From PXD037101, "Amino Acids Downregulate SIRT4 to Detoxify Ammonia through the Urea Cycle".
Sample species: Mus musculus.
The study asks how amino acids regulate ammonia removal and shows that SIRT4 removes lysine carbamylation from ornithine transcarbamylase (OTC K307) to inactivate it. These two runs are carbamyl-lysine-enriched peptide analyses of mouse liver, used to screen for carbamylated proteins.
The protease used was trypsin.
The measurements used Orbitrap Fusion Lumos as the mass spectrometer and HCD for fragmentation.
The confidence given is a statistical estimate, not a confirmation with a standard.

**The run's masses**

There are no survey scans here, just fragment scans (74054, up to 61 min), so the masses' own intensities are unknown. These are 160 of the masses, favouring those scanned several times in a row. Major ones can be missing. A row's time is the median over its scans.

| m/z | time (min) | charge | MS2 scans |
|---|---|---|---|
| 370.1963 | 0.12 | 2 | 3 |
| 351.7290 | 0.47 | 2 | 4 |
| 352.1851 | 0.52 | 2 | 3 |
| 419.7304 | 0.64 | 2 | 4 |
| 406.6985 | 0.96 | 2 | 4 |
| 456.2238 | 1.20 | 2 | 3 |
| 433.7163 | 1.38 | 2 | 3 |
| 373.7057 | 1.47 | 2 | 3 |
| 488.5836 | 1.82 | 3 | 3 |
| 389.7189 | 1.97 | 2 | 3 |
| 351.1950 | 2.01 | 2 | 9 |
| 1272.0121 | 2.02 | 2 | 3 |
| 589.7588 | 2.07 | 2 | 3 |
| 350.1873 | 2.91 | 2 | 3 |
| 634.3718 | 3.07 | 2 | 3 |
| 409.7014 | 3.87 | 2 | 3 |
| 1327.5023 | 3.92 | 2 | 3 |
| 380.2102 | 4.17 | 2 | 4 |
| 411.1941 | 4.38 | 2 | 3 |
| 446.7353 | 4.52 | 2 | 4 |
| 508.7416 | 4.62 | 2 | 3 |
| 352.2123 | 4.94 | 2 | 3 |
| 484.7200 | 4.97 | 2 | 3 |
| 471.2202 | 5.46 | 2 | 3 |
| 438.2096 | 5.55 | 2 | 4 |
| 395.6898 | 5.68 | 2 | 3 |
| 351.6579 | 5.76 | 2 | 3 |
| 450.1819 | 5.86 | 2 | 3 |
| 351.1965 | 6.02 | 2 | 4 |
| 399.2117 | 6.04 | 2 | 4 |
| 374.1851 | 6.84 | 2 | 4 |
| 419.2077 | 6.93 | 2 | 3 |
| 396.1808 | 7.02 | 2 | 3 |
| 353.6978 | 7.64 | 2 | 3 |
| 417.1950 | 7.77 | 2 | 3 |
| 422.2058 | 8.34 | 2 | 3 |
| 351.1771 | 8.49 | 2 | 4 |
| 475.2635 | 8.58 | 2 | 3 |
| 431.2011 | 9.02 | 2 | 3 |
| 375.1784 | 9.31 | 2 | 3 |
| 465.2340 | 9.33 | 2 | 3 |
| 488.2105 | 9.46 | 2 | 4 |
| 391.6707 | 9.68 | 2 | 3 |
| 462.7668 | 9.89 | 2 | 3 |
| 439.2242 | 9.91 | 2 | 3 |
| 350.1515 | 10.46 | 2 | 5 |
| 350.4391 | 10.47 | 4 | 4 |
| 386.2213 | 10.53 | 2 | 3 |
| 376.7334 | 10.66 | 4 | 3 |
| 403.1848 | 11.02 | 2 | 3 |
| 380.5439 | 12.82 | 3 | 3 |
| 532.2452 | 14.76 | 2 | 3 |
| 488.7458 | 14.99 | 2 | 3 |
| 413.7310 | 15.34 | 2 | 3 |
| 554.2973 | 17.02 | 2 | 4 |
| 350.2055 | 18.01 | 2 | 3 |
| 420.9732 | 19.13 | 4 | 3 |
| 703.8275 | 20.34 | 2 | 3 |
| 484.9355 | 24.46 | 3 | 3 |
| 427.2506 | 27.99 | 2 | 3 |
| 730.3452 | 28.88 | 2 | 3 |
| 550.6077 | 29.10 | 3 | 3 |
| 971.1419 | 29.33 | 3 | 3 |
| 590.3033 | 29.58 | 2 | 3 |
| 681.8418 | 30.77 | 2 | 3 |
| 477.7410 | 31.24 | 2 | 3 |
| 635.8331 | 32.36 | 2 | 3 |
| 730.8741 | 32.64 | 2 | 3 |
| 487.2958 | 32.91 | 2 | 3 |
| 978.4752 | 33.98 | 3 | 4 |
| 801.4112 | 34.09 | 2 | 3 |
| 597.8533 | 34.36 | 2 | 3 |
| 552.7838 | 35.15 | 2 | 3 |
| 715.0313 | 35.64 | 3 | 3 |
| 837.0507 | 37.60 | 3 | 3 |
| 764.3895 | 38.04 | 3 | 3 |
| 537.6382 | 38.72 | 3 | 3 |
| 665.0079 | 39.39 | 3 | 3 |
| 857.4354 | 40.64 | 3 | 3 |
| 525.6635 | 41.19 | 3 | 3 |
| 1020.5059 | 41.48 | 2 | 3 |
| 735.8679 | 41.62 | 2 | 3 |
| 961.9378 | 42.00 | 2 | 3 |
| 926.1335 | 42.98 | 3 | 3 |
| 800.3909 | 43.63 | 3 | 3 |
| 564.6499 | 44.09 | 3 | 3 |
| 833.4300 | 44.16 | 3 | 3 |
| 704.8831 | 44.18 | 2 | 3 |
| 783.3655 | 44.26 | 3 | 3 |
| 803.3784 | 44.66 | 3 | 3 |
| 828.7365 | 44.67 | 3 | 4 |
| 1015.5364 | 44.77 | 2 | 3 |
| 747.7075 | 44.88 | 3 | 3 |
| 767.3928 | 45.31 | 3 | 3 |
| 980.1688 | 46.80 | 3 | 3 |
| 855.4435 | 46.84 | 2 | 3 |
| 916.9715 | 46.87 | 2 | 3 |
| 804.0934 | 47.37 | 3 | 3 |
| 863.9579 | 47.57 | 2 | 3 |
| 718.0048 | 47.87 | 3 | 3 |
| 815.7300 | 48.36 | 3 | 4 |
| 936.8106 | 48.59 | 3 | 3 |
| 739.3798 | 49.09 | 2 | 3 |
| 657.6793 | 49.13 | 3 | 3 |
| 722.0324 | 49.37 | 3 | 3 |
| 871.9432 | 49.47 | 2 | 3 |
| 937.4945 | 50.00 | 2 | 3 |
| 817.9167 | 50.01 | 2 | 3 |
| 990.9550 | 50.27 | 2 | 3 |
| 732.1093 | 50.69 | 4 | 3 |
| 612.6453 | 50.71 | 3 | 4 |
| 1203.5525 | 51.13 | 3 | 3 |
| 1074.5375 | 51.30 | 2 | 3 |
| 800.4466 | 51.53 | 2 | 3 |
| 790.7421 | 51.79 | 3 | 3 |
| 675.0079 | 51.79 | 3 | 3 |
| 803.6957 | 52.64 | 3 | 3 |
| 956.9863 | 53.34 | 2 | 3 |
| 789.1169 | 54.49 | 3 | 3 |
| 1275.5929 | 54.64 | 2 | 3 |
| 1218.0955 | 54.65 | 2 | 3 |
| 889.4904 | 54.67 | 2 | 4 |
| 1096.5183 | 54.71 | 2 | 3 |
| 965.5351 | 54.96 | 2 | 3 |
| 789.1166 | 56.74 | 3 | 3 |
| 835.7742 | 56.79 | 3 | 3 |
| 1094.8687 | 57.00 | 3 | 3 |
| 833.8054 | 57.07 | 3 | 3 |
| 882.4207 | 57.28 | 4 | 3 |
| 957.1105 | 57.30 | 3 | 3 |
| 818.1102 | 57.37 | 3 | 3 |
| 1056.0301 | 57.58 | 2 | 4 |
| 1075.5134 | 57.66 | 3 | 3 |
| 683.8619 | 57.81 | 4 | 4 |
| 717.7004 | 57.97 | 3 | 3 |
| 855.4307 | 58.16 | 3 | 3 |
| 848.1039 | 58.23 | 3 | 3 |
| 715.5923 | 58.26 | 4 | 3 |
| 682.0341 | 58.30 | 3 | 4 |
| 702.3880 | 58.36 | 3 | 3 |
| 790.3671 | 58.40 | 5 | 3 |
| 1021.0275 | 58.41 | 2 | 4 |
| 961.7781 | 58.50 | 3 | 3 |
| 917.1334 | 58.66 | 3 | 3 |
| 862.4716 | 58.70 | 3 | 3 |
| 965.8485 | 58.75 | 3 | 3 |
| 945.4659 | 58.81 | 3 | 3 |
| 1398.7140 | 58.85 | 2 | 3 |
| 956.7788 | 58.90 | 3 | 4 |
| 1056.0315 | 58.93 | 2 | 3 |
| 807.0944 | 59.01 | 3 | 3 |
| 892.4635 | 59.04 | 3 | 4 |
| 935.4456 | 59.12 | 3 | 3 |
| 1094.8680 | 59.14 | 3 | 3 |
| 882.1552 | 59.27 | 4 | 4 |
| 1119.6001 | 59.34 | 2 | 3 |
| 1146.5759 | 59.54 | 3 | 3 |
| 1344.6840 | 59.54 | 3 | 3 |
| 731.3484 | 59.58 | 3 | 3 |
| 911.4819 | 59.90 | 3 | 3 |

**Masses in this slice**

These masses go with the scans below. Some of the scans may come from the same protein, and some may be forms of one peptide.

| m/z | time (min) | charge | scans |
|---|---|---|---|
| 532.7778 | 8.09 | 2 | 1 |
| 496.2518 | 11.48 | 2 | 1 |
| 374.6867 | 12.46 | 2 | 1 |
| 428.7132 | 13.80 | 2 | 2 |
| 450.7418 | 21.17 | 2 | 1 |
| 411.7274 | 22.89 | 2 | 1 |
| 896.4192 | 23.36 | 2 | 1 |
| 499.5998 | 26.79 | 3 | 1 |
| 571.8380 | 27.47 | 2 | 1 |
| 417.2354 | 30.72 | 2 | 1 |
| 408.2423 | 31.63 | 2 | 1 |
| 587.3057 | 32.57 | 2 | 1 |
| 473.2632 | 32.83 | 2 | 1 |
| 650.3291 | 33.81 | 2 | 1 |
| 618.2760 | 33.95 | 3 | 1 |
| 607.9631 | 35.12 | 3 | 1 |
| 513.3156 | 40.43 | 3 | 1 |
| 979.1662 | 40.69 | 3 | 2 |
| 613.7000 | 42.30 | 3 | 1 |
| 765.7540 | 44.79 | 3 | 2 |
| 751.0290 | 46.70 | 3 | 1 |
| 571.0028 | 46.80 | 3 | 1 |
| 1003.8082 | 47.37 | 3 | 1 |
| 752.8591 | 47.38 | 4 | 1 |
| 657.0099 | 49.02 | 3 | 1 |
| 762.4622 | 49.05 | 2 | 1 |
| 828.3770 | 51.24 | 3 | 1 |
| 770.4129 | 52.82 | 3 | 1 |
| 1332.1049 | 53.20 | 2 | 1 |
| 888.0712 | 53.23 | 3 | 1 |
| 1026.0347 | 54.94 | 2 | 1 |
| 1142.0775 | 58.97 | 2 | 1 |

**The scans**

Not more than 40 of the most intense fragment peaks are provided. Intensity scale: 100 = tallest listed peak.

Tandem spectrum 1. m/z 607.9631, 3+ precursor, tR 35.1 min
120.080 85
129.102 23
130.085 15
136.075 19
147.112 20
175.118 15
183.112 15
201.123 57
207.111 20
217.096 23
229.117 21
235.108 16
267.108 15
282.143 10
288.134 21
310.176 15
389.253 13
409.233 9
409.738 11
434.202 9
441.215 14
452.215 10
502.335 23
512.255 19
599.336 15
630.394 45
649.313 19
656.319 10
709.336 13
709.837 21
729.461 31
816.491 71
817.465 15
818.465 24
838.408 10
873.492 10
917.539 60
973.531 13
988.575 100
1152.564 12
Fragment matches:
m/z 147.11: y1
m/z 310.18: y2
m/z 441.22: y3
m/z 512.26: y4
m/z 649.31: y5
m/z 709.34: y11^2
m/z 235.11: b2
m/z 129.10: y1-H2O
m/z 130.09: y1-NH3
m/z 217.10: b2-H2O
m/z 288.13: b3-H2O
m/z 207.11: a2
m/z 120.08: immonium F
m/z 136.08: immonium Y
m/z 709.84: y11^2+i
Peptide candidates:
1. FSAVHEFQNLHAMYK (secure)
From: Glycogen [starch] synthase, liver (Gys2, Q8VCB3)
Further peaks fit a co-eluting peptide: EVATSVQLTLR (2+, m/z 608.85): y1 175.12, b2 229.12, y3 389.25, y4 502.34, y5 630.39, y6 729.46, y7 816.49, y8 917.54, y9 988.58

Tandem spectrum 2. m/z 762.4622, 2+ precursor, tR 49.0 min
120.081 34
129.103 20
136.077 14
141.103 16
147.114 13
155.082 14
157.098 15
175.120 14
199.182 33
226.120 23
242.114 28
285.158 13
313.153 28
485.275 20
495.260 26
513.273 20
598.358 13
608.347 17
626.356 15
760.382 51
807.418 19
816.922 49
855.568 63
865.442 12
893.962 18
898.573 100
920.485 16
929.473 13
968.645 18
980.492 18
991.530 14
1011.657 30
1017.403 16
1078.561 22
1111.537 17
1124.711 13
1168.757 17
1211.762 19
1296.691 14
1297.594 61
Fragment matches:
m/z 147.11: y1
m/z 898.57: y8
m/z 1011.66: y9
m/z 1211.76: y11
m/z 242.11: b3
m/z 313.15: b4
m/z 513.27: b6
m/z 626.36: b7
m/z 129.10: y1-H2O
m/z 495.26: b6-H2O
m/z 608.35: b7-H2O
m/z 157.10: a2
m/z 285.16: a4
m/z 485.28: a6
m/z 598.36: a7
m/z 226.12: int. PGA
Peptide candidates:
1. SPGASLLPVLTK(carb)AVK (outside chance)
From: Triokinase/FMN cyclase (Tkfc, Q8VC30), if the peptide is right

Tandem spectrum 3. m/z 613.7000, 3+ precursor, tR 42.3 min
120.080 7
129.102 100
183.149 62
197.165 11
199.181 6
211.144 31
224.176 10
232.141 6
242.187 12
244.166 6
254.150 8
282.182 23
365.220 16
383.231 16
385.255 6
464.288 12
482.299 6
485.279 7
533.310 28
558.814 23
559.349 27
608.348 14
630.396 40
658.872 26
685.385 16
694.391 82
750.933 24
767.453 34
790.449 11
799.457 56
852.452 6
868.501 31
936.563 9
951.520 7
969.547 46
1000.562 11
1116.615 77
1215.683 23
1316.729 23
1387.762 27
Fragment matches:
m/z 232.14: y2
m/z 559.35: y5
m/z 630.40: y6
m/z 767.45: y7
m/z 868.50: y8
m/z 969.55: y9
m/z 485.28: y9^2
m/z 1116.62: y10
m/z 558.81: y10^2
m/z 1215.68: y11
m/z 608.35: y11^2
m/z 1316.73: y12
m/z 658.87: y12^2
m/z 1387.76: y13
m/z 694.39: y13^2
m/z 750.93: y14^2
m/z 799.46: y15^2
m/z 533.31: y15^3
m/z 242.19: b2
m/z 685.39: y13-H2O^2
m/z 790.45: y15-H2O^2
m/z 224.18: b2-H2O
m/z 183.15: int. LP-CO
m/z 211.14: int. LP
m/z 282.18: int. PIA
m/z 383.23: int. PIAT
m/z 482.30: int. PIATV
m/z 120.08: immonium F
Peptide candidates:
1. KLPIATVFTTHATLLGR (secure)
From: Glycogen [starch] synthase, liver (Gys2, Q8VCB3)

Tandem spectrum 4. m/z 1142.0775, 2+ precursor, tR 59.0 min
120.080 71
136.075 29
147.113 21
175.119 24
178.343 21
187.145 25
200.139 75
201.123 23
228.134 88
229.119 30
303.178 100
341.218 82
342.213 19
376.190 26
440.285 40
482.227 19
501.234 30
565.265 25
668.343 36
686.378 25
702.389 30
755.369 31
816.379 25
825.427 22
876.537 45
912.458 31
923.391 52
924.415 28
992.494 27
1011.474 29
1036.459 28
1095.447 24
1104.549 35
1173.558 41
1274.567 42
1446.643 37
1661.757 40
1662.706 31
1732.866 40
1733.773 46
Fragment matches: nothing assigned
Peptide candidates: not identified

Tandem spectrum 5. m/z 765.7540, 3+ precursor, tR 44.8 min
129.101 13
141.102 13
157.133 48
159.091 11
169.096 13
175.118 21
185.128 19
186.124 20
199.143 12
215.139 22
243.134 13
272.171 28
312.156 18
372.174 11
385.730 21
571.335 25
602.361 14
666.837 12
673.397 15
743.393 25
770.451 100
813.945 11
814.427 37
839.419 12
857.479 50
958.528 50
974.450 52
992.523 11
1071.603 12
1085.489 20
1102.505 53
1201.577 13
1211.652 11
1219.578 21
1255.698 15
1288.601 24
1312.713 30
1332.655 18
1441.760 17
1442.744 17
Fragment matches:
m/z 175.12: y1
m/z 602.36: y5
m/z 673.40: y6
m/z 770.45: y7
m/z 385.73: y7^2
m/z 857.48: y8
m/z 958.53: y9
m/z 1071.60: y10
m/z 1255.70: y12
m/z 1312.71: y13
m/z 1441.76: y14
m/z 813.95: y15^2
m/z 185.13: b2
m/z 157.13: a2
m/z 141.10: int. PA-CO
m/z 169.10: int. PA
m/z 215.14: int. LT
m/z 159.09: immonium W
Peptide candidates:
1. AIQGWLK(cam)EGPSLTSPAQVLSR (probable)
From: Triokinase/FMN cyclase (Tkfc, Q8VC30)

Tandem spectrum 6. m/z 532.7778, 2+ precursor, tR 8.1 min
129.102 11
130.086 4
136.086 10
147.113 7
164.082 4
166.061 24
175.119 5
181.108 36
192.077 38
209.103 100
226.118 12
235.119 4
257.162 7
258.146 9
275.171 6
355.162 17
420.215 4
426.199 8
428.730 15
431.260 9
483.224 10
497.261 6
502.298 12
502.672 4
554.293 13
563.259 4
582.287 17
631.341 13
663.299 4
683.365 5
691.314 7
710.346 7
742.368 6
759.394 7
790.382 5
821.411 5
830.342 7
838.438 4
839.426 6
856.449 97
Fragment matches:
m/z 147.11: y1
m/z 275.17: y2
m/z 431.26: y4
m/z 502.30: y5
m/z 631.34: y6
m/z 759.39: y7
m/z 856.45: y8
m/z 428.73: y8^2
m/z 497.26: y9^2
m/z 209.10: b2
m/z 563.26: b5
m/z 691.31: b7
m/z 790.38: b8
m/z 129.10: y1-H2O
m/z 130.09: y1-NH3
m/z 257.16: y2-H2O
m/z 258.15: y2-NH3
m/z 742.37: y7-NH3
m/z 838.44: y8-H2O
m/z 839.43: y8-NH3
m/z 420.22: y8-NH3^2
m/z 181.11: a2
m/z 226.12: int. PQ
m/z 235.12: int. HP
m/z 355.16: int. PQE
m/z 426.20: int. PQEA
m/z 582.29: int. PQEAGV
Peptide candidates:
1. AHPQEAGVQK (secure)
From: Armadillo repeat-containing protein 6 (Armc6, Q8BNU0)

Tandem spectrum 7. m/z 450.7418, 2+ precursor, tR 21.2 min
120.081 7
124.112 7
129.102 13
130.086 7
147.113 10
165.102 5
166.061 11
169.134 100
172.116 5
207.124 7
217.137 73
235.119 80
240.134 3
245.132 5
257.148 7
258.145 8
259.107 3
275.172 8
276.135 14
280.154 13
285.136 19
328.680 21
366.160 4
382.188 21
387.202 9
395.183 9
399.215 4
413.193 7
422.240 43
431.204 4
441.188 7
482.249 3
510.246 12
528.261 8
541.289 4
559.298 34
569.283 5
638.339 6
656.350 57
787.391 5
Fragment matches:
m/z 147.11: y1
m/z 275.17: y2
m/z 422.24: y3
m/z 559.30: y4
m/z 280.15: y4^2
m/z 656.35: y5
m/z 328.68: y5^2
m/z 787.39: y6
m/z 245.13: b2
m/z 129.10: y1-H2O
m/z 130.09: y1-NH3
m/z 258.15: y2-NH3
m/z 541.29: y4-H2O
m/z 217.14: a2
m/z 207.12: int. PH-CO
m/z 235.12: int. PH
m/z 276.14: int. FQ
m/z 285.14: int. HF
m/z 366.16: int. MPH
m/z 382.19: int. PHF
m/z 413.19: int. HFQ
m/z 510.25: int. PHFQ
m/z 120.08: immonium F
Peptide candidates:
1. IMPHFQK (secure)
From: Protein disulfide-isomerase A5 (Pdia5, Q921X9)

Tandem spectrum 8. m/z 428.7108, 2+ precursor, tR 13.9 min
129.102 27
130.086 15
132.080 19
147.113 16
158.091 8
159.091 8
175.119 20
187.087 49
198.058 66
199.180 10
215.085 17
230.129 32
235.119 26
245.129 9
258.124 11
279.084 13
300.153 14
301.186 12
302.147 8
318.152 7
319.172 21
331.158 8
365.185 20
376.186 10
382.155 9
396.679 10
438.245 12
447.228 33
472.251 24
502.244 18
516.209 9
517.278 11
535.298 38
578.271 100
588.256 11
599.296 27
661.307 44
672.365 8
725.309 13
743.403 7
Fragment matches:
m/z 147.11: y1
m/z 365.19: y3
m/z 502.24: y4
m/z 599.30: y5
m/z 300.15: y5^2
m/z 258.12: b2
m/z 129.10: y1-H2O
m/z 130.09: y1-NH3
m/z 301.19: y3-CH4SO
m/z 438.25: y4-CH4SO
m/z 535.30: y5-CH4SO
m/z 230.13: a2
m/z 159.09: immonium W
Peptide candidates:
1. AWPHM(ox)AK (secure)
From: Triokinase/FMN cyclase (Tkfc, Q8VC30)

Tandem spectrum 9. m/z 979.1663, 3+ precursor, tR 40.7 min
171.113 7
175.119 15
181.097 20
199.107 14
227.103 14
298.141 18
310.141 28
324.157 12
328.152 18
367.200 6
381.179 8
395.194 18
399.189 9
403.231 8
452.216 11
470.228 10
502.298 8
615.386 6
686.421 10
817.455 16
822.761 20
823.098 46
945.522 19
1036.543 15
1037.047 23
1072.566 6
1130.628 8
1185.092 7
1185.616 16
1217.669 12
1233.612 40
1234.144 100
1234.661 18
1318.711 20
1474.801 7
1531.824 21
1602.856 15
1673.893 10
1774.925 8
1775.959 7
Fragment matches:
m/z 175.12: y1
m/z 403.23: y3
m/z 502.30: y4
m/z 615.39: y5
m/z 686.42: y6
m/z 817.46: y7
m/z 945.52: y8
m/z 1130.63: y9
m/z 1217.67: y10
m/z 1318.71: y11
m/z 1474.80: y13
m/z 1531.82: y14
m/z 1602.86: y15
m/z 1673.89: y16
m/z 1774.93: y17
m/z 1036.54: y20^2
m/z 1185.09: y23^2
m/z 1233.61: y24^2
m/z 470.23: b5
m/z 452.22: b5-H2O
m/z 298.14: int. PEA
m/z 310.14: int. PTE-H2O
m/z 324.16: int. EPP
m/z 328.15: int. PTE
m/z 395.19: int. PPEA
m/z 399.19: int. APTE
m/z 1037.05: y20^2+i
Peptide candidates:
1. AAPTEPPEAPEATAAGGVTSK(cam)QMALVLDR (probable)
From: Triokinase/FMN cyclase (Tkfc, Q8VC30)

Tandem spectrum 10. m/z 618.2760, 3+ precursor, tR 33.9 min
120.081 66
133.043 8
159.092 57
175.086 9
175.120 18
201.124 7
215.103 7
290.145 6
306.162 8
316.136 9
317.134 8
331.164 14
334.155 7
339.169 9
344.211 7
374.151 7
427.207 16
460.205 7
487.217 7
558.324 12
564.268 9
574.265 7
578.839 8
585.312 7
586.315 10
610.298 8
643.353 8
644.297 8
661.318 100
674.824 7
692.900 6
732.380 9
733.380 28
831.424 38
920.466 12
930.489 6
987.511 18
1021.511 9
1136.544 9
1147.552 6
Fragment matches:
m/z 175.12: y1
m/z 290.15: y2
m/z 427.21: y3
m/z 564.27: y4
m/z 661.32: y5
m/z 331.16: y5^2
m/z 831.42: y7
m/z 930.49: y8
m/z 987.51: y9
m/z 1147.55: y10
m/z 574.27: y10^2
m/z 644.30: y5-NH3
m/z 306.16: int. FW-CO
m/z 334.16: int. FW
m/z 374.15: int. C(cam)GVG
m/z 120.08: immonium F
m/z 133.04: immonium C(cam)
m/z 159.09: immonium W
Peptide candidates:
1. GDFWEAC(cam)GVGIPHHDR (secure)
From: Glycogen [starch] synthase, liver (Gys2, Q8VCB3)

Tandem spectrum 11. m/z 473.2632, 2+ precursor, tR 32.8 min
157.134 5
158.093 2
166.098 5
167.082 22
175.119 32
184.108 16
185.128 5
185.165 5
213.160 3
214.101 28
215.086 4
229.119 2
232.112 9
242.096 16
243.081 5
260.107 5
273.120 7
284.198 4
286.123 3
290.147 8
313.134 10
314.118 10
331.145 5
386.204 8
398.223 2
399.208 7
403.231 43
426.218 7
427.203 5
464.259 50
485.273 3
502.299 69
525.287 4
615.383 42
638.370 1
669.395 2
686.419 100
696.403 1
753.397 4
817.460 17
Relative to scan 9, the neutral mass is about 1989.97 Da lighter. Recurring here: scan 9's y1, y3, y4, y5, y6 and y7.
Fragment matches:
m/z 175.12: y1
m/z 290.15: y2
m/z 403.23: y3
m/z 502.30: y4
m/z 615.38: y5
m/z 686.42: y6
m/z 817.46: y7
m/z 260.11: b2
m/z 331.15: b3
m/z 158.09: y1-NH3
m/z 273.12: y2-NH3
m/z 386.20: y3-NH3
m/z 485.27: y4-NH3
m/z 669.40: y6-NH3
m/z 242.10: b2-H2O
m/z 243.08: b2-NH3
m/z 313.13: b3-H2O
m/z 314.12: b3-NH3
m/z 426.22: b4-H2O
m/z 427.20: b4-NH3
m/z 525.29: b5-H2O
m/z 638.37: b6-H2O
m/z 753.40: b7-H2O
m/z 232.11: a2
m/z 464.26: prec-H2O^2
m/z 157.13: int. AL-CO
m/z 185.13: int. AL
m/z 185.17: int. LV-CO
m/z 213.16: int. LV
m/z 229.12: int. LD
m/z 284.20: int. ALV
Peptide candidates:
1. QMALVLDR (secure)
From: Triokinase/FMN cyclase (Tkfc, Q8VC30)

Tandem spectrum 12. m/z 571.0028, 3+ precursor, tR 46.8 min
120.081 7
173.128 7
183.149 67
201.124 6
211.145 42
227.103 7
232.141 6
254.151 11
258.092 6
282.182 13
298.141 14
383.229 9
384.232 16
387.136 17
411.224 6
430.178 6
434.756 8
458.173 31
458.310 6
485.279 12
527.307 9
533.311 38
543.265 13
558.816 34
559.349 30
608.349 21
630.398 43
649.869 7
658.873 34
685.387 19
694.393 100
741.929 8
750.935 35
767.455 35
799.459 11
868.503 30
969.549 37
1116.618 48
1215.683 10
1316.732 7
Relative to scan 3, the neutral mass is about 128.09 Da lighter. Recurring here: scan 3's y11, y11^2, y12, y12^2, y13^2, y14^2, y15^2 and y15^3.
Fragment matches:
m/z 232.14: y2
m/z 458.31: y4
m/z 559.35: y5
m/z 630.40: y6
m/z 767.46: y7
m/z 384.23: y7^2
m/z 868.50: y8
m/z 434.76: y8^2
m/z 969.55: y9
m/z 485.28: y9^2
m/z 1116.62: y10
m/z 558.82: y10^2
m/z 1215.68: y11
m/z 608.35: y11^2
m/z 1316.73: y12
m/z 658.87: y12^2
m/z 694.39: y13^2
m/z 750.94: y14^2
m/z 799.46: y15^2
m/z 533.31: y15^3
m/z 211.15: b2
m/z 649.87: y12-H2O^2
m/z 685.39: y13-H2O^2
m/z 741.93: y14-H2O^2
m/z 183.15: a2
m/z 173.13: int. TV-CO
m/z 201.12: int. TV
m/z 282.18: int. PIA
m/z 383.23: int. PIAT
m/z 120.08: immonium F
Peptide candidates:
1. LPIATVFTTHATLLGR (secure)
From: Glycogen [starch] synthase, liver (Gys2, Q8VCB3)

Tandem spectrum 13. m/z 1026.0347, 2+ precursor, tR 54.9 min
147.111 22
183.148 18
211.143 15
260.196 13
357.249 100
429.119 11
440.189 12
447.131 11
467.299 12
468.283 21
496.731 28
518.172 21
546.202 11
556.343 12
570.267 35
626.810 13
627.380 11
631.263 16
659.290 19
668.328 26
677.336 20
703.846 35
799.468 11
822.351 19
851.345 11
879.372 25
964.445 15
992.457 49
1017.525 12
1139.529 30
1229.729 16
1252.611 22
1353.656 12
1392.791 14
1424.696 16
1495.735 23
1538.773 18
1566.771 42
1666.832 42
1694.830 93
Fragment matches:
m/z 147.11: y1
m/z 260.20: y2
m/z 357.25: y3
m/z 556.34: y5
m/z 627.38: y6
m/z 799.47: y8
m/z 1229.73: y12
m/z 1392.79: y13
m/z 546.20: b7
m/z 659.29: b8
m/z 822.35: b9
m/z 879.37: b10
m/z 992.46: b11
m/z 1139.53: b12
m/z 1252.61: b13
m/z 1353.66: b14
m/z 1424.70: b15
m/z 1495.74: b16
m/z 1566.77: b17
m/z 1694.83: b18
m/z 467.30: y4-H2O
m/z 468.28: y4-NH3
m/z 1538.77: a17
m/z 1666.83: a18
m/z 1017.53: prec-NH3^2
Peptide candidates:
1. M(ox)GGS(-h2o)SGALYGLFLTAAAQPLK (uncertain)
2. M(ox)GGSS(-h2o)GALYGLFLTAAAQPLK (uncertain)
Too few site-determining ions to place the modification firmly.
From: Triokinase/FMN cyclase (Tkfc, Q8VC30)

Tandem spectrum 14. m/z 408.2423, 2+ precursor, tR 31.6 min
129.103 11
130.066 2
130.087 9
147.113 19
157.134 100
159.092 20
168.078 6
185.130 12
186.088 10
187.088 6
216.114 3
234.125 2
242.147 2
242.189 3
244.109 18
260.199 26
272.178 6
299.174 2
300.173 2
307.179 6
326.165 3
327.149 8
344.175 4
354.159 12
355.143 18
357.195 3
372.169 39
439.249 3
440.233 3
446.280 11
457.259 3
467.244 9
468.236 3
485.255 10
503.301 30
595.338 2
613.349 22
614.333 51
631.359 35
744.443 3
Fragment matches:
m/z 147.11: y1
m/z 260.20: y2
m/z 446.28: y3
m/z 503.30: y4
m/z 631.36: y5
m/z 744.44: y6
m/z 185.13: b2
m/z 129.10: y1-H2O
m/z 130.09: y1-NH3
m/z 242.19: y2-H2O
m/z 614.33: y5-NH3
m/z 157.13: a2
m/z 186.09: int. QG
m/z 216.11: int. GW-CO
m/z 244.11: int. GW
m/z 272.18: int. WL-CO
m/z 299.17: int. IQG
m/z 300.17: int. WL
m/z 357.20: int. GWL
m/z 372.17: int. QGW
m/z 485.26: int. IQGW
m/z 159.09: immonium W
Peptide candidates:
1. AIQGWLK (secure)
From: Triokinase/FMN cyclase (Tkfc, Q8VC30)

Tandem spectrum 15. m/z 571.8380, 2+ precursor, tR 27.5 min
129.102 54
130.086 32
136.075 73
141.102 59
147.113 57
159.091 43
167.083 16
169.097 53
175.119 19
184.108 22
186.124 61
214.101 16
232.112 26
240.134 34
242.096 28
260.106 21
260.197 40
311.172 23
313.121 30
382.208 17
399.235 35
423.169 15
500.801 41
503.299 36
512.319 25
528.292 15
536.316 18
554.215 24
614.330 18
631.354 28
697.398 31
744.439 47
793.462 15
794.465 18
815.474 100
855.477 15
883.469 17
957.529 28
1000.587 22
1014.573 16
Relative to scan 14, this peptide measures about 327.19 Da heavier. Recurring here: scan 14's y1, y2, y4, y5 and y6. Shifted by that mass: scan 14's b2 to 512.32 (b5 here).
Fragment matches:
m/z 147.11: y1
m/z 260.20: y2
m/z 503.30: y4
m/z 631.35: y5
m/z 744.44: y6
m/z 815.47: y7
m/z 1000.59: y8
m/z 500.80: y8^2
m/z 536.32: y9^2
m/z 399.24: b4
m/z 512.32: b5
m/z 697.40: b7
m/z 883.47: b8
m/z 129.10: y1-H2O
m/z 130.09: y1-NH3
m/z 614.33: y5-NH3
m/z 311.17: b3-NH3
m/z 382.21: b4-NH3
m/z 855.48: a8
m/z 159.09: immonium W
Peptide candidates:
1. AAK(cam)AIQGWLK (probable)
From: Triokinase/FMN cyclase (Tkfc, Q8VC30)

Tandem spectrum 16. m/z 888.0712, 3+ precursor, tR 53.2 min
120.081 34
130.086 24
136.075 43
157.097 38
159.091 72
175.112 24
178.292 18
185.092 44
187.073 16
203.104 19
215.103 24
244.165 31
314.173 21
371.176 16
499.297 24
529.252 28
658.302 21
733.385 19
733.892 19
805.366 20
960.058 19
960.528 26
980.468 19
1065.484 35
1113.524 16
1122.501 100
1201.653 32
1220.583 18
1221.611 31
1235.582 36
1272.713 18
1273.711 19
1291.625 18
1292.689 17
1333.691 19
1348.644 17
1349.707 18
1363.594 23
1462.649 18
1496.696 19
Fragment matches:
m/z 529.25: y4
m/z 658.30: y5
m/z 805.37: y6
m/z 1065.48: y8
m/z 1122.50: y9
m/z 1235.58: y10
m/z 203.10: b2
m/z 130.09: y1-NH3
m/z 185.09: b2-H2O
m/z 187.07: int. AD
m/z 120.08: immonium F
m/z 136.08: immonium Y
m/z 159.09: immonium W
Peptide candidates:
1. TTADEWGENYFLIGPYFEHNMK (probable)
From: Glycogen [starch] synthase, liver (Gys2, Q8VCB3)

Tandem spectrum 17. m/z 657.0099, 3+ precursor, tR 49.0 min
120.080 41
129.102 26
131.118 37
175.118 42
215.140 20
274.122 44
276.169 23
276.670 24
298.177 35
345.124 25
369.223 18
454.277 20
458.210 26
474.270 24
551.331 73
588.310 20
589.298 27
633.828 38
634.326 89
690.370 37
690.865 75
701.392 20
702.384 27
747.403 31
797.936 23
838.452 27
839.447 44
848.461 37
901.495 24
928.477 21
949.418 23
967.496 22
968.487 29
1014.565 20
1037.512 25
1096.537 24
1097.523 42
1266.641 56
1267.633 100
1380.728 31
Fragment matches:
m/z 175.12: y1
m/z 474.27: y4
m/z 839.45: y7
m/z 968.49: y8
m/z 1097.52: y9
m/z 747.40: y13^2
m/z 797.94: y14^2
m/z 848.46: y15^2
m/z 928.48: y16^2
m/z 274.12: b2
m/z 589.30: b5
m/z 702.38: b6
m/z 1267.63: b11
m/z 634.33: b11^2
m/z 1380.73: b12
m/z 690.87: b12^2
m/z 458.21: b4-H2O
m/z 215.14: int. TL
Peptide candidates:
1. IC(cam)TTLIGLEEHLN(deam)ALDR (favoured)
From: Triokinase/FMN cyclase (Tkfc, Q8VC30), if the peptide is right

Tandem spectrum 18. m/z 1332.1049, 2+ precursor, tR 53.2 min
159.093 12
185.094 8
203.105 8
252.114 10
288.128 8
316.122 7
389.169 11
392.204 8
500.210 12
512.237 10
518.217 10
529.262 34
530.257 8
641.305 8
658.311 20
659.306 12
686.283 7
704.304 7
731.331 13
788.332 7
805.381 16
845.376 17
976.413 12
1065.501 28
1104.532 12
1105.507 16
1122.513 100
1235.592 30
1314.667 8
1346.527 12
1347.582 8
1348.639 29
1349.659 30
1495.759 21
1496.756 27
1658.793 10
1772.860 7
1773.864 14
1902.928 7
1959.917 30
Fragment matches:
m/z 392.20: y3
m/z 529.26: y4
m/z 658.31: y5
m/z 805.38: y6
m/z 1065.50: y8
m/z 1122.51: y9
m/z 1235.59: y10
m/z 1495.76: y12
m/z 1658.79: y13
m/z 1772.86: y14
m/z 203.11: b2
m/z 389.17: b4
m/z 518.22: b5
m/z 704.30: b6
m/z 512.24: y4-NH3
m/z 788.33: y6-NH3
m/z 1105.51: y9-NH3
m/z 185.09: b2-H2O
m/z 500.21: b5-H2O
m/z 686.28: b6-H2O
m/z 252.11: int. HN
m/z 159.09: immonium W
m/z 1496.76: y12+i
m/z 1773.86: y14+i
Peptide candidates:
1. TTADEWGENYFLIGPYFEHNMK isolated at M+1 (probable)
2. TTADEWGEN(deam)YFLIGPYFEHNMK (outside chance)
Deamidation and a 13C precursor both add about 1 Da.
From: Glycogen [starch] synthase, liver (Gys2, Q8VCB3)

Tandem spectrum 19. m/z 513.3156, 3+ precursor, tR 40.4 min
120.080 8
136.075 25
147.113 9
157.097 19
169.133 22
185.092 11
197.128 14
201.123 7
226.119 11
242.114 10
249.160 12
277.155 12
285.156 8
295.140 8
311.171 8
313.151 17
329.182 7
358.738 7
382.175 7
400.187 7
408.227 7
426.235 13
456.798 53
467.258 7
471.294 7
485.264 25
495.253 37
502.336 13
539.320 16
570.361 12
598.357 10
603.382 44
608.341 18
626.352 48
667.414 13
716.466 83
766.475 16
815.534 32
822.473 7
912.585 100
Fragment matches:
m/z 147.11: y1
m/z 502.34: y4
m/z 603.38: y5
m/z 716.47: y6
m/z 358.74: y6^2
m/z 815.53: y7
m/z 912.59: y8
m/z 456.80: y8^2
m/z 185.09: b2
m/z 242.11: b3
m/z 313.15: b4
m/z 400.19: b5
m/z 626.35: b7
m/z 822.47: b9
m/z 295.14: b4-H2O
m/z 382.18: b5-H2O
m/z 495.25: b6-H2O
m/z 608.34: b7-H2O
m/z 157.10: a2
m/z 285.16: a4
m/z 598.36: a7
m/z 169.13: int. PV-CO
m/z 197.13: int. PV
m/z 201.12: int. SL
m/z 226.12: int. PGA
m/z 329.18: int. GASL
m/z 426.24: int. PGASL
m/z 471.29: int. LTK(cam)A
m/z 539.32: int. PGASLL
m/z 667.41: int. PVLTK(cam)A
Peptide candidates:
1. SPGASLLPVLTK(cam)AVK (favoured)
From: Triokinase/FMN cyclase (Tkfc, Q8VC30), if the peptide is right

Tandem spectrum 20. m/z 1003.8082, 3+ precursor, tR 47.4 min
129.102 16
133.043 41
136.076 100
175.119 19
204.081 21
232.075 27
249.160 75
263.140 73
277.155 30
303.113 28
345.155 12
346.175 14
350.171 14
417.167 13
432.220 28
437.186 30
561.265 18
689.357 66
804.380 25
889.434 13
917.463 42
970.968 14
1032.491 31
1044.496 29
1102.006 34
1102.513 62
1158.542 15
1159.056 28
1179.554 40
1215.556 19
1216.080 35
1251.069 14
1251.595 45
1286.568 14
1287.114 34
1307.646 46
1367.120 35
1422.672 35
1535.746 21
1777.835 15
Fragment matches:
m/z 175.12: y1
m/z 432.22: y4
m/z 561.27: y5
m/z 689.36: y6
m/z 804.38: y7
m/z 917.46: y8
m/z 1032.49: y9
m/z 1179.55: y10
m/z 1307.65: y11
m/z 1422.67: y12
m/z 1535.75: y13
m/z 889.43: y15^2
m/z 970.97: y16^2
m/z 1044.50: y17^2
m/z 1102.01: y18^2
m/z 1158.54: y19^2
m/z 1216.08: y20^2
m/z 1251.60: y21^2
m/z 1287.11: y22^2
m/z 1367.12: y23^2
m/z 277.16: b2
m/z 437.19: b3
m/z 249.16: a2
m/z 204.08: int. C(cam)A-CO
m/z 232.08: int. C(cam)A
m/z 303.11: int. C(cam)AA
m/z 345.16: int. LC(cam)A
m/z 133.04: immonium C(cam)
m/z 136.08: immonium Y
m/z 1102.51: y18^2+i
Peptide candidates:
1. YLC(cam)AAN(deam)IDFYNQLDKFDIDKEAGER (favoured)
From: Glycogen [starch] synthase, liver (Gys2, Q8VCB3), if the peptide is right

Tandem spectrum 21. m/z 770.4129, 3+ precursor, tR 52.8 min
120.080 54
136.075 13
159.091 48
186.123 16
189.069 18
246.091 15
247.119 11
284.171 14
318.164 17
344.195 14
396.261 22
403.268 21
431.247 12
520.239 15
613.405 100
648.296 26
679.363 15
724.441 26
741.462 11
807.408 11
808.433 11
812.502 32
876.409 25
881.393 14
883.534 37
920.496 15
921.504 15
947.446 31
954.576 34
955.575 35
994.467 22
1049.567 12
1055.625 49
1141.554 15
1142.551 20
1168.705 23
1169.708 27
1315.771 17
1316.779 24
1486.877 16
Fragment matches:
m/z 403.27: y3
m/z 613.41: y5
m/z 741.46: y6
m/z 812.50: y7
m/z 883.53: y8
m/z 954.58: y9
m/z 1055.63: y10
m/z 1168.71: y11
m/z 1315.77: y12
m/z 189.07: b2
m/z 246.09: b3
m/z 881.39: b10
m/z 994.47: b11
m/z 724.44: y6-NH3
m/z 396.26: int. PLK(cam)
m/z 120.08: immonium F
m/z 136.08: immonium Y
m/z 955.58: y9+i
m/z 1169.71: y11+i
m/z 1316.78: y12+i
Peptide candidates:
1. MGGSSGALYGLFLTAAAQPLK(cam)AK (uncertain)
2. MGGSSGALYGLFLTAAAQPLKAK(cam) (outside chance)
Too few site-determining ions to place the modification firmly.
From: Triokinase/FMN cyclase (Tkfc, Q8VC30), if the peptide is right

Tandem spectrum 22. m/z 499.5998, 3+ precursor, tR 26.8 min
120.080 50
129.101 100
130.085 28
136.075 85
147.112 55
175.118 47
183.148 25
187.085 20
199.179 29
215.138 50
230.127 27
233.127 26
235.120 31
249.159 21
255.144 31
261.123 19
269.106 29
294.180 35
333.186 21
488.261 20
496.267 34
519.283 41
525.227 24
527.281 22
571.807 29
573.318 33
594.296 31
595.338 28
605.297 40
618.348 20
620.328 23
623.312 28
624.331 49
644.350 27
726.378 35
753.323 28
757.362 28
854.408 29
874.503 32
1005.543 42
Fragment matches:
m/z 175.12: y1
m/z 333.19: y3
m/z 519.28: y5
m/z 618.35: y6
m/z 874.50: y8
m/z 1005.54: y9
m/z 571.81: y10^2
m/z 620.33: y11^2
m/z 230.13: a2
Peptide candidates:
1. AWPHMAK(cam)VSVTGR (favoured)
From: Triokinase/FMN cyclase (Tkfc, Q8VC30), if the peptide is right

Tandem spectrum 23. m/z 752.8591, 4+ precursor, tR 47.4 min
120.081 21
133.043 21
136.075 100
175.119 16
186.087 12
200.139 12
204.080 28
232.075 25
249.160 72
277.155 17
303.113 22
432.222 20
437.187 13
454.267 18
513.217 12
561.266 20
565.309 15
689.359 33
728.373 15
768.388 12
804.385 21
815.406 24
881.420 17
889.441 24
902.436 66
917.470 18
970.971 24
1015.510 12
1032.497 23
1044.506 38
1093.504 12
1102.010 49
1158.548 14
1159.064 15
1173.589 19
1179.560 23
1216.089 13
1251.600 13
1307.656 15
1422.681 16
Fragment matches:
m/z 175.12: y1
m/z 432.22: y4
m/z 561.27: y5
m/z 689.36: y6
m/z 804.39: y7
m/z 917.47: y8
m/z 1032.50: y9
m/z 1179.56: y10
m/z 1307.66: y11
m/z 1422.68: y12
m/z 768.39: y13^2
m/z 889.44: y15^2
m/z 970.97: y16^2
m/z 1044.51: y17^2
m/z 1102.01: y18^2
m/z 277.16: b2
m/z 437.19: b3
m/z 1093.50: y18-NH3^2
m/z 249.16: a2
m/z 186.09: int. AN
m/z 204.08: int. C(cam)A-CO
m/z 232.08: int. C(cam)A
m/z 303.11: int. C(cam)AA
m/z 120.08: immonium F
m/z 133.04: immonium C(cam)
m/z 136.08: immonium Y
Peptide candidates:
1. YLC(cam)AANIDFYNQLDKFDIDKEAGER (secure)
From: Glycogen [starch] synthase, liver (Gys2, Q8VCB3)

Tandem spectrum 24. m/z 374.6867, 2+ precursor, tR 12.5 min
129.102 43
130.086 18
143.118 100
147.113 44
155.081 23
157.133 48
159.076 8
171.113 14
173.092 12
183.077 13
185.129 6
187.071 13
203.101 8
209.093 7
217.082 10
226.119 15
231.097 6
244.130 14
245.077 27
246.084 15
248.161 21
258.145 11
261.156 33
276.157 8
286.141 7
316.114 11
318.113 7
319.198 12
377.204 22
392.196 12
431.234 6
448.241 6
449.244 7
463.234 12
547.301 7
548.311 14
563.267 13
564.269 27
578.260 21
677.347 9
Fragment matches:
m/z 147.11: y1
m/z 261.16: y2
m/z 392.20: y3
m/z 463.23: y4
m/z 578.26: y5
m/z 171.11: b2
m/z 286.14: b3
m/z 129.10: y1-H2O
m/z 130.09: y1-NH3
m/z 244.13: y2-NH3
m/z 143.12: a2
m/z 258.15: a3
m/z 159.08: int. DA-CO
m/z 187.07: int. DA
m/z 318.11: int. DAM
Peptide candidates:
1. AVDAMNK (secure)
From: Glycogen [starch] synthase, liver (Gys2, Q8VCB3)

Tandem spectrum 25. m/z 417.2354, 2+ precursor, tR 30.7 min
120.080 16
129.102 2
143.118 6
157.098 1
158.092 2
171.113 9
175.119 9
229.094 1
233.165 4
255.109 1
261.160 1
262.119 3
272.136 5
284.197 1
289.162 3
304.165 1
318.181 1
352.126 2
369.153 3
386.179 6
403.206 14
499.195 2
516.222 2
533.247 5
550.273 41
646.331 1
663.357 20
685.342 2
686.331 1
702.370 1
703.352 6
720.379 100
Fragment matches:
m/z 175.12: y1
m/z 289.16: y2
m/z 403.21: y3
m/z 550.27: y4
m/z 663.36: y5
m/z 720.38: y6
m/z 171.11: b2
m/z 284.20: b3
m/z 158.09: y1-NH3
m/z 272.14: y2-NH3
m/z 386.18: y3-NH3
m/z 533.25: y4-NH3
m/z 646.33: y5-NH3
m/z 703.35: y6-NH3
m/z 143.12: a2
m/z 229.09: int. NN
m/z 233.17: int. LF-CO
m/z 261.16: int. LF
m/z 262.12: int. FN
m/z 318.18: int. GLF
m/z 120.08: immonium F
Peptide candidates:
1. IGLFNNR (secure)
From: Glycogen [starch] synthase, liver (Gys2, Q8VCB3)

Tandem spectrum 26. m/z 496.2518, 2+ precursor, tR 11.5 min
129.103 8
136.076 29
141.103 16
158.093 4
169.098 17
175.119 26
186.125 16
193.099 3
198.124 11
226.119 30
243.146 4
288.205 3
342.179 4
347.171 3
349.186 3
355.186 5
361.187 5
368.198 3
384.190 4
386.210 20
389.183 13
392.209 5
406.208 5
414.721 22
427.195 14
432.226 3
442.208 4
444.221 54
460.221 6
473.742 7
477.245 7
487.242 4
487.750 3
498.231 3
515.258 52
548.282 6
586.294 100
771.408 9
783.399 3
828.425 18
Fragment matches:
m/z 175.12: y1
m/z 347.17: y3
m/z 444.22: y4
m/z 515.26: y5
m/z 586.29: y6
m/z 771.41: y7
m/z 386.21: y7^2
m/z 828.43: y8
m/z 414.72: y8^2
m/z 406.21: b3
m/z 477.25: b4
m/z 548.28: b5
m/z 158.09: y1-NH3
m/z 427.20: y4-NH3
m/z 498.23: y5-NH3
m/z 389.18: b3-NH3
m/z 460.22: b4-NH3
m/z 193.10: a2
m/z 487.24: prec-H2O^2
m/z 141.10: int. AP-CO
m/z 169.10: int. AP
m/z 226.12: int. APG
m/z 243.15: int. GK(cam)
m/z 136.08: immonium Y
Peptide candidates:
1. YGK(cam)AAPGDR (favoured)
From: Triokinase/FMN cyclase (Tkfc, Q8VC30), if the peptide is right

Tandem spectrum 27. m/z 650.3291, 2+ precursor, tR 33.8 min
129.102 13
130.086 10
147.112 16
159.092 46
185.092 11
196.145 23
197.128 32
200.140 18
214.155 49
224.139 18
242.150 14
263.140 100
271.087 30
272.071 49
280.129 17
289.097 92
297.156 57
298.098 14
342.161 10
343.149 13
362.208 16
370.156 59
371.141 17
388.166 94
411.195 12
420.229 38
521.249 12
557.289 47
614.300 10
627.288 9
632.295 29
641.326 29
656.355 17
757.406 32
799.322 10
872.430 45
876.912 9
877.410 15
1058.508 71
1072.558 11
Fragment matches:
m/z 147.11: y1
m/z 420.23: y3
m/z 557.29: y4
m/z 656.36: y5
m/z 757.41: y6
m/z 872.43: y7
m/z 1058.51: y8
m/z 242.15: b2
m/z 129.10: y1-H2O
m/z 130.09: y1-NH3
m/z 521.25: y8-NH3^2
m/z 224.14: b2-H2O
m/z 627.29: b5-NH3
m/z 214.16: a2
m/z 641.33: prec-H2O^2
m/z 159.09: immonium W
Peptide candidates:
1. QLWDTVHC(cam)LK (secure)
From: Glycogen [starch] synthase, liver (Gys2, Q8VCB3)

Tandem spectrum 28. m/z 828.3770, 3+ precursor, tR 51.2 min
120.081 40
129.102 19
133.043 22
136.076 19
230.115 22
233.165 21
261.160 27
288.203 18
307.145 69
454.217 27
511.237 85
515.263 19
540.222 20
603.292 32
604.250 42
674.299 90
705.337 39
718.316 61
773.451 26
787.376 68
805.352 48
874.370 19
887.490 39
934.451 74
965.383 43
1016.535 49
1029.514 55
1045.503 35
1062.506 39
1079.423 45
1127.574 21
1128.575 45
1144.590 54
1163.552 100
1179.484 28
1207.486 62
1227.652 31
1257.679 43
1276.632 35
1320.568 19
Fragment matches:
m/z 307.15: y2
m/z 454.22: y3
m/z 511.24: y4
m/z 674.30: y5
m/z 787.38: y6
m/z 934.45: y7
m/z 1062.51: y8
m/z 1163.55: y9
m/z 1276.63: y10
m/z 603.29: b5
m/z 718.32: b6
m/z 805.35: b7
m/z 965.38: b8
m/z 1079.42: b9
m/z 540.22: b9^2
m/z 1207.49: b10
m/z 604.25: b10^2
m/z 1320.57: b11
m/z 129.10: y1-H2O
m/z 1179.48: a10
m/z 230.12: int. TQ
m/z 233.17: int. FL-CO
m/z 261.16: int. FL
m/z 120.08: immonium F
m/z 133.04: immonium C(cam)
m/z 136.08: immonium Y
Peptide candidates:
1. FRSPDDSC(cam)NQLTQFLYGFC(cam)K (secure)
From: Glycogen [starch] synthase, liver (Gys2, Q8VCB3)
Further peaks fit a co-eluting peptide: SVYAHFPINVVIQENGSLVEIR (3+, m/z 828.78): y2 288.20, b6 705.34, y7 773.45, y9 1016.54, b9 1029.51, b11 1227.65, y11 1257.68

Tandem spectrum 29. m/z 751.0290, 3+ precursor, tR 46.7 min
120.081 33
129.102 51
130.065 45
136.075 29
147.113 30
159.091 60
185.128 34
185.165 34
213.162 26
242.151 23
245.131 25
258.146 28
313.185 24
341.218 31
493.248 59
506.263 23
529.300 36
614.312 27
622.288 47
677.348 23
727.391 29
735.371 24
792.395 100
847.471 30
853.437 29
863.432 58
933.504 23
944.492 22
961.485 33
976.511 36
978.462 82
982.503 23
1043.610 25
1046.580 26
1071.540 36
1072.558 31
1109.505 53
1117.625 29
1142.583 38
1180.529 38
Fragment matches:
m/z 147.11: y1
m/z 493.25: y4
m/z 622.29: y5
m/z 735.37: y6
m/z 792.40: y7
m/z 863.43: y8
m/z 978.46: y9
m/z 1109.51: y10
m/z 1180.53: y11
m/z 529.30: b5
m/z 727.39: b7
m/z 1071.54: b10
m/z 1142.58: b11
m/z 129.10: y1-H2O
m/z 258.15: y2-NH3
m/z 982.50: b9-H2O
m/z 242.15: int. AGL
m/z 159.09: immonium W
Peptide candidates:
1. AKTDLPTWSAAMDAGLESMQK (secure)
From: Triokinase/FMN cyclase (Tkfc, Q8VC30)

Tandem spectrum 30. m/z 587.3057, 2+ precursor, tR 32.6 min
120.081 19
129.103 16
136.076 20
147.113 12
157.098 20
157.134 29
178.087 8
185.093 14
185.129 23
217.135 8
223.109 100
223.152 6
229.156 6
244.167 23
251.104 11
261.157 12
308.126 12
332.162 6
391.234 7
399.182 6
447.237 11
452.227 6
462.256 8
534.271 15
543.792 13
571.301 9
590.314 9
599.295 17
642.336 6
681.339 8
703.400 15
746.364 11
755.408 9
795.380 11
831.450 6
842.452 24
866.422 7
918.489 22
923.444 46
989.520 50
Fragment matches:
m/z 147.11: y1
m/z 244.17: y2
m/z 391.23: y3
m/z 642.34: y5
m/z 842.45: y7
m/z 989.52: y8
m/z 543.79: y9^2
m/z 185.09: b2
m/z 332.16: b3
m/z 129.10: y1-H2O
m/z 157.10: a2
m/z 452.23: int. SLNH
m/z 120.08: immonium F
Peptide candidates:
1. SPFSLNHFPK (secure)
From: Glycogen [starch] synthase, liver (Gys2, Q8VCB3)
Further peaks fit a co-eluting peptide: ALASQLQDSLK (2+, m/z 587.33): b2 185.13, y4 462.26, y5 590.31, y6 703.40, y8 918.49

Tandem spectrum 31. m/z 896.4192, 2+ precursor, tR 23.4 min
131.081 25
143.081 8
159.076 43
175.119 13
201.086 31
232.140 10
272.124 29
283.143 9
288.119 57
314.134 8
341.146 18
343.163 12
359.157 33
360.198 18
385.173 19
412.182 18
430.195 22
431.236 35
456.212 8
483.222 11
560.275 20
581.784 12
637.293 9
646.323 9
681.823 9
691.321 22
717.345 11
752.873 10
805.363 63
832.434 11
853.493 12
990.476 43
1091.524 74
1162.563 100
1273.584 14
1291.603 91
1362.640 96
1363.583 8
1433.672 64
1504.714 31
Fragment matches:
m/z 175.12: y1
m/z 232.14: y2
m/z 360.20: y4
m/z 431.24: y5
m/z 560.28: y6
m/z 691.32: y7
m/z 805.36: y8
m/z 990.48: y9
m/z 1091.52: y10
m/z 1162.56: y11
m/z 581.78: y11^2
m/z 1291.60: y12
m/z 1362.64: y13
m/z 681.82: y13^2
m/z 1433.67: y14
m/z 717.35: y14^2
m/z 1504.71: y15
m/z 159.08: b2
m/z 288.12: b3
m/z 359.16: b4
m/z 430.20: b5
m/z 1273.58: y12-H2O
m/z 637.29: y12-H2O^2
m/z 341.15: b4-H2O
m/z 412.18: b5-H2O
m/z 483.22: b6-H2O
m/z 131.08: a2
m/z 143.08: int. AA
m/z 201.09: int. AE
m/z 272.12: int. AEA
m/z 343.16: int. AEAA
Peptide candidates:
1. SAEAAAEATK(cam)NMEAGAGR (probable)
From: Triokinase/FMN cyclase (Tkfc, Q8VC30)

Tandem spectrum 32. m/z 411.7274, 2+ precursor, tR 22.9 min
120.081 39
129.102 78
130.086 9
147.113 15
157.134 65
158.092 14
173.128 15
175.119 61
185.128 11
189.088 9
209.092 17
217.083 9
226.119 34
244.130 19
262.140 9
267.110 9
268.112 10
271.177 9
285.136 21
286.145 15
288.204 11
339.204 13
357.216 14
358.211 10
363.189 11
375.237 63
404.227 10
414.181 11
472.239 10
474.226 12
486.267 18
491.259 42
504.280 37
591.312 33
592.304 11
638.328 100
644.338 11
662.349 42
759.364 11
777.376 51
Fragment matches:
m/z 175.12: y1
m/z 404.23: y3
m/z 491.26: y4
m/z 638.33: y5
m/z 185.13: b2
m/z 158.09: y1-NH3
m/z 157.13: a2
m/z 120.08: immonium F
Peptide candidates:
1. AIFSTQR (probable)
From: Glycogen [starch] synthase, liver (Gys2, Q8VCB3)

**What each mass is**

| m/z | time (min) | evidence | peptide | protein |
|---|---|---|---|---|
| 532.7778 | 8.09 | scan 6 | AHPQEAGVQK | Armc6 |
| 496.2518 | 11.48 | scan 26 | YGK(cam)AAPGDR (uncertain) | Tkfc, if the peptide is right |
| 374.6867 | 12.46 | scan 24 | AVDAMNK | Gys2 |
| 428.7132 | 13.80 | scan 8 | AWPHM(ox)AK | Tkfc |
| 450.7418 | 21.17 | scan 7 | IMPHFQK | Pdia5 |
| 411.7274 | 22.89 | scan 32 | AIFSTQR | Gys2 |
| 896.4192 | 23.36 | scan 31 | SAEAAAEATK(cam)NMEAGAGR | Tkfc |
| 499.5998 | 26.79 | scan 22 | AWPHMAK(cam)VSVTGR (uncertain) | Tkfc, if the peptide is right |
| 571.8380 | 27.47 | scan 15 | AAK(cam)AIQGWLK | Tkfc |
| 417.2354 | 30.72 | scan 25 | IGLFNNR | Gys2 |
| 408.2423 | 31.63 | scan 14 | AIQGWLK | Tkfc |
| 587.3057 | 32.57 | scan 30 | SPFSLNHFPK | Gys2 |
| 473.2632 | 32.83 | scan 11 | QMALVLDR | Tkfc |
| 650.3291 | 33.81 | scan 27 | QLWDTVHC(cam)LK | Gys2 |
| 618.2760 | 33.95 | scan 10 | GDFWEAC(cam)GVGIPHHDR | Gys2 |
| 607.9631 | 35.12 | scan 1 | FSAVHEFQNLHAMYK | Gys2 |
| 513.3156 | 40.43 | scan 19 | SPGASLLPVLTK(cam)AVK (uncertain) | Tkfc, if the peptide is right |
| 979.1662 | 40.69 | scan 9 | AAPTEPPEAPEATAAGGVTSK(cam)QMALVLDR | Tkfc |
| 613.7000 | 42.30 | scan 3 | KLPIATVFTTHATLLGR | Gys2 |
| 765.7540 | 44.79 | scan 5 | AIQGWLK(cam)EGPSLTSPAQVLSR | Tkfc |
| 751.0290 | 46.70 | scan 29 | AKTDLPTWSAAMDAGLESMQK | Tkfc |
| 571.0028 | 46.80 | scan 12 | LPIATVFTTHATLLGR | Gys2 |
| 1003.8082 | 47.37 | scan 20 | YLC(cam)AAN(deam)IDFYNQLDKFDIDKEAGER (uncertain) | Gys2, if the peptide is right |
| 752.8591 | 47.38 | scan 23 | YLC(cam)AANIDFYNQLDKFDIDKEAGER | Gys2 |
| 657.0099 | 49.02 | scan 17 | IC(cam)TTLIGLEEHLN(deam)ALDR (uncertain) | Tkfc, if the peptide is right |
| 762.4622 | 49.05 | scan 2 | SPGASLLPVLTK(carb)AVK (only a guess) | Tkfc, if the peptide is right |
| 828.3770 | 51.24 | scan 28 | FRSPDDSC(cam)NQLTQFLYGFC(cam)K | Gys2 |
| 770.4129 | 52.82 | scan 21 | MGGSSGALYGLFLTAAAQPLK(cam)AK (uncertain) | Tkfc, if the peptide is right |
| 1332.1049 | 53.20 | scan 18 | TTADEWGENYFLIGPYFEHNMK isolated at M+1 | Gys2 |
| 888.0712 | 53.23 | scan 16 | TTADEWGENYFLIGPYFEHNMK | Gys2 |
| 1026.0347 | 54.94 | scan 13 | M(ox)GGS(-h2o)SGALYGLFLTAAAQPLK (site uncertain) | Tkfc |
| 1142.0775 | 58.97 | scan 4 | not assigned | - |

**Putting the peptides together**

- Scans 1, 3, 10, 12, 16, 18, 23, 24, 25, 27, 28, 30 and 32: 12 peptides of Glycogen [starch] synthase, liver (Gys2, Q8VCB3). These scans cover residues 54-75, 91-97, 132-147, 195-236, 287-301, 388-397, 431-437, 463-469, 557-576 and 684-693 of its 704 residues. Scan 20 may belong here too.
- Scans 5, 8, 9, 11, 13, 14, 15, 29 and 31: 9 peptides of Triokinase/FMN cyclase (Tkfc, Q8VC30). These scans cover residues 335-341, 352-380, 411-434, 443-484 and 526-543 of its 578 residues. Scans 2, 17, 19, 21, 22 and 26 may belong here too.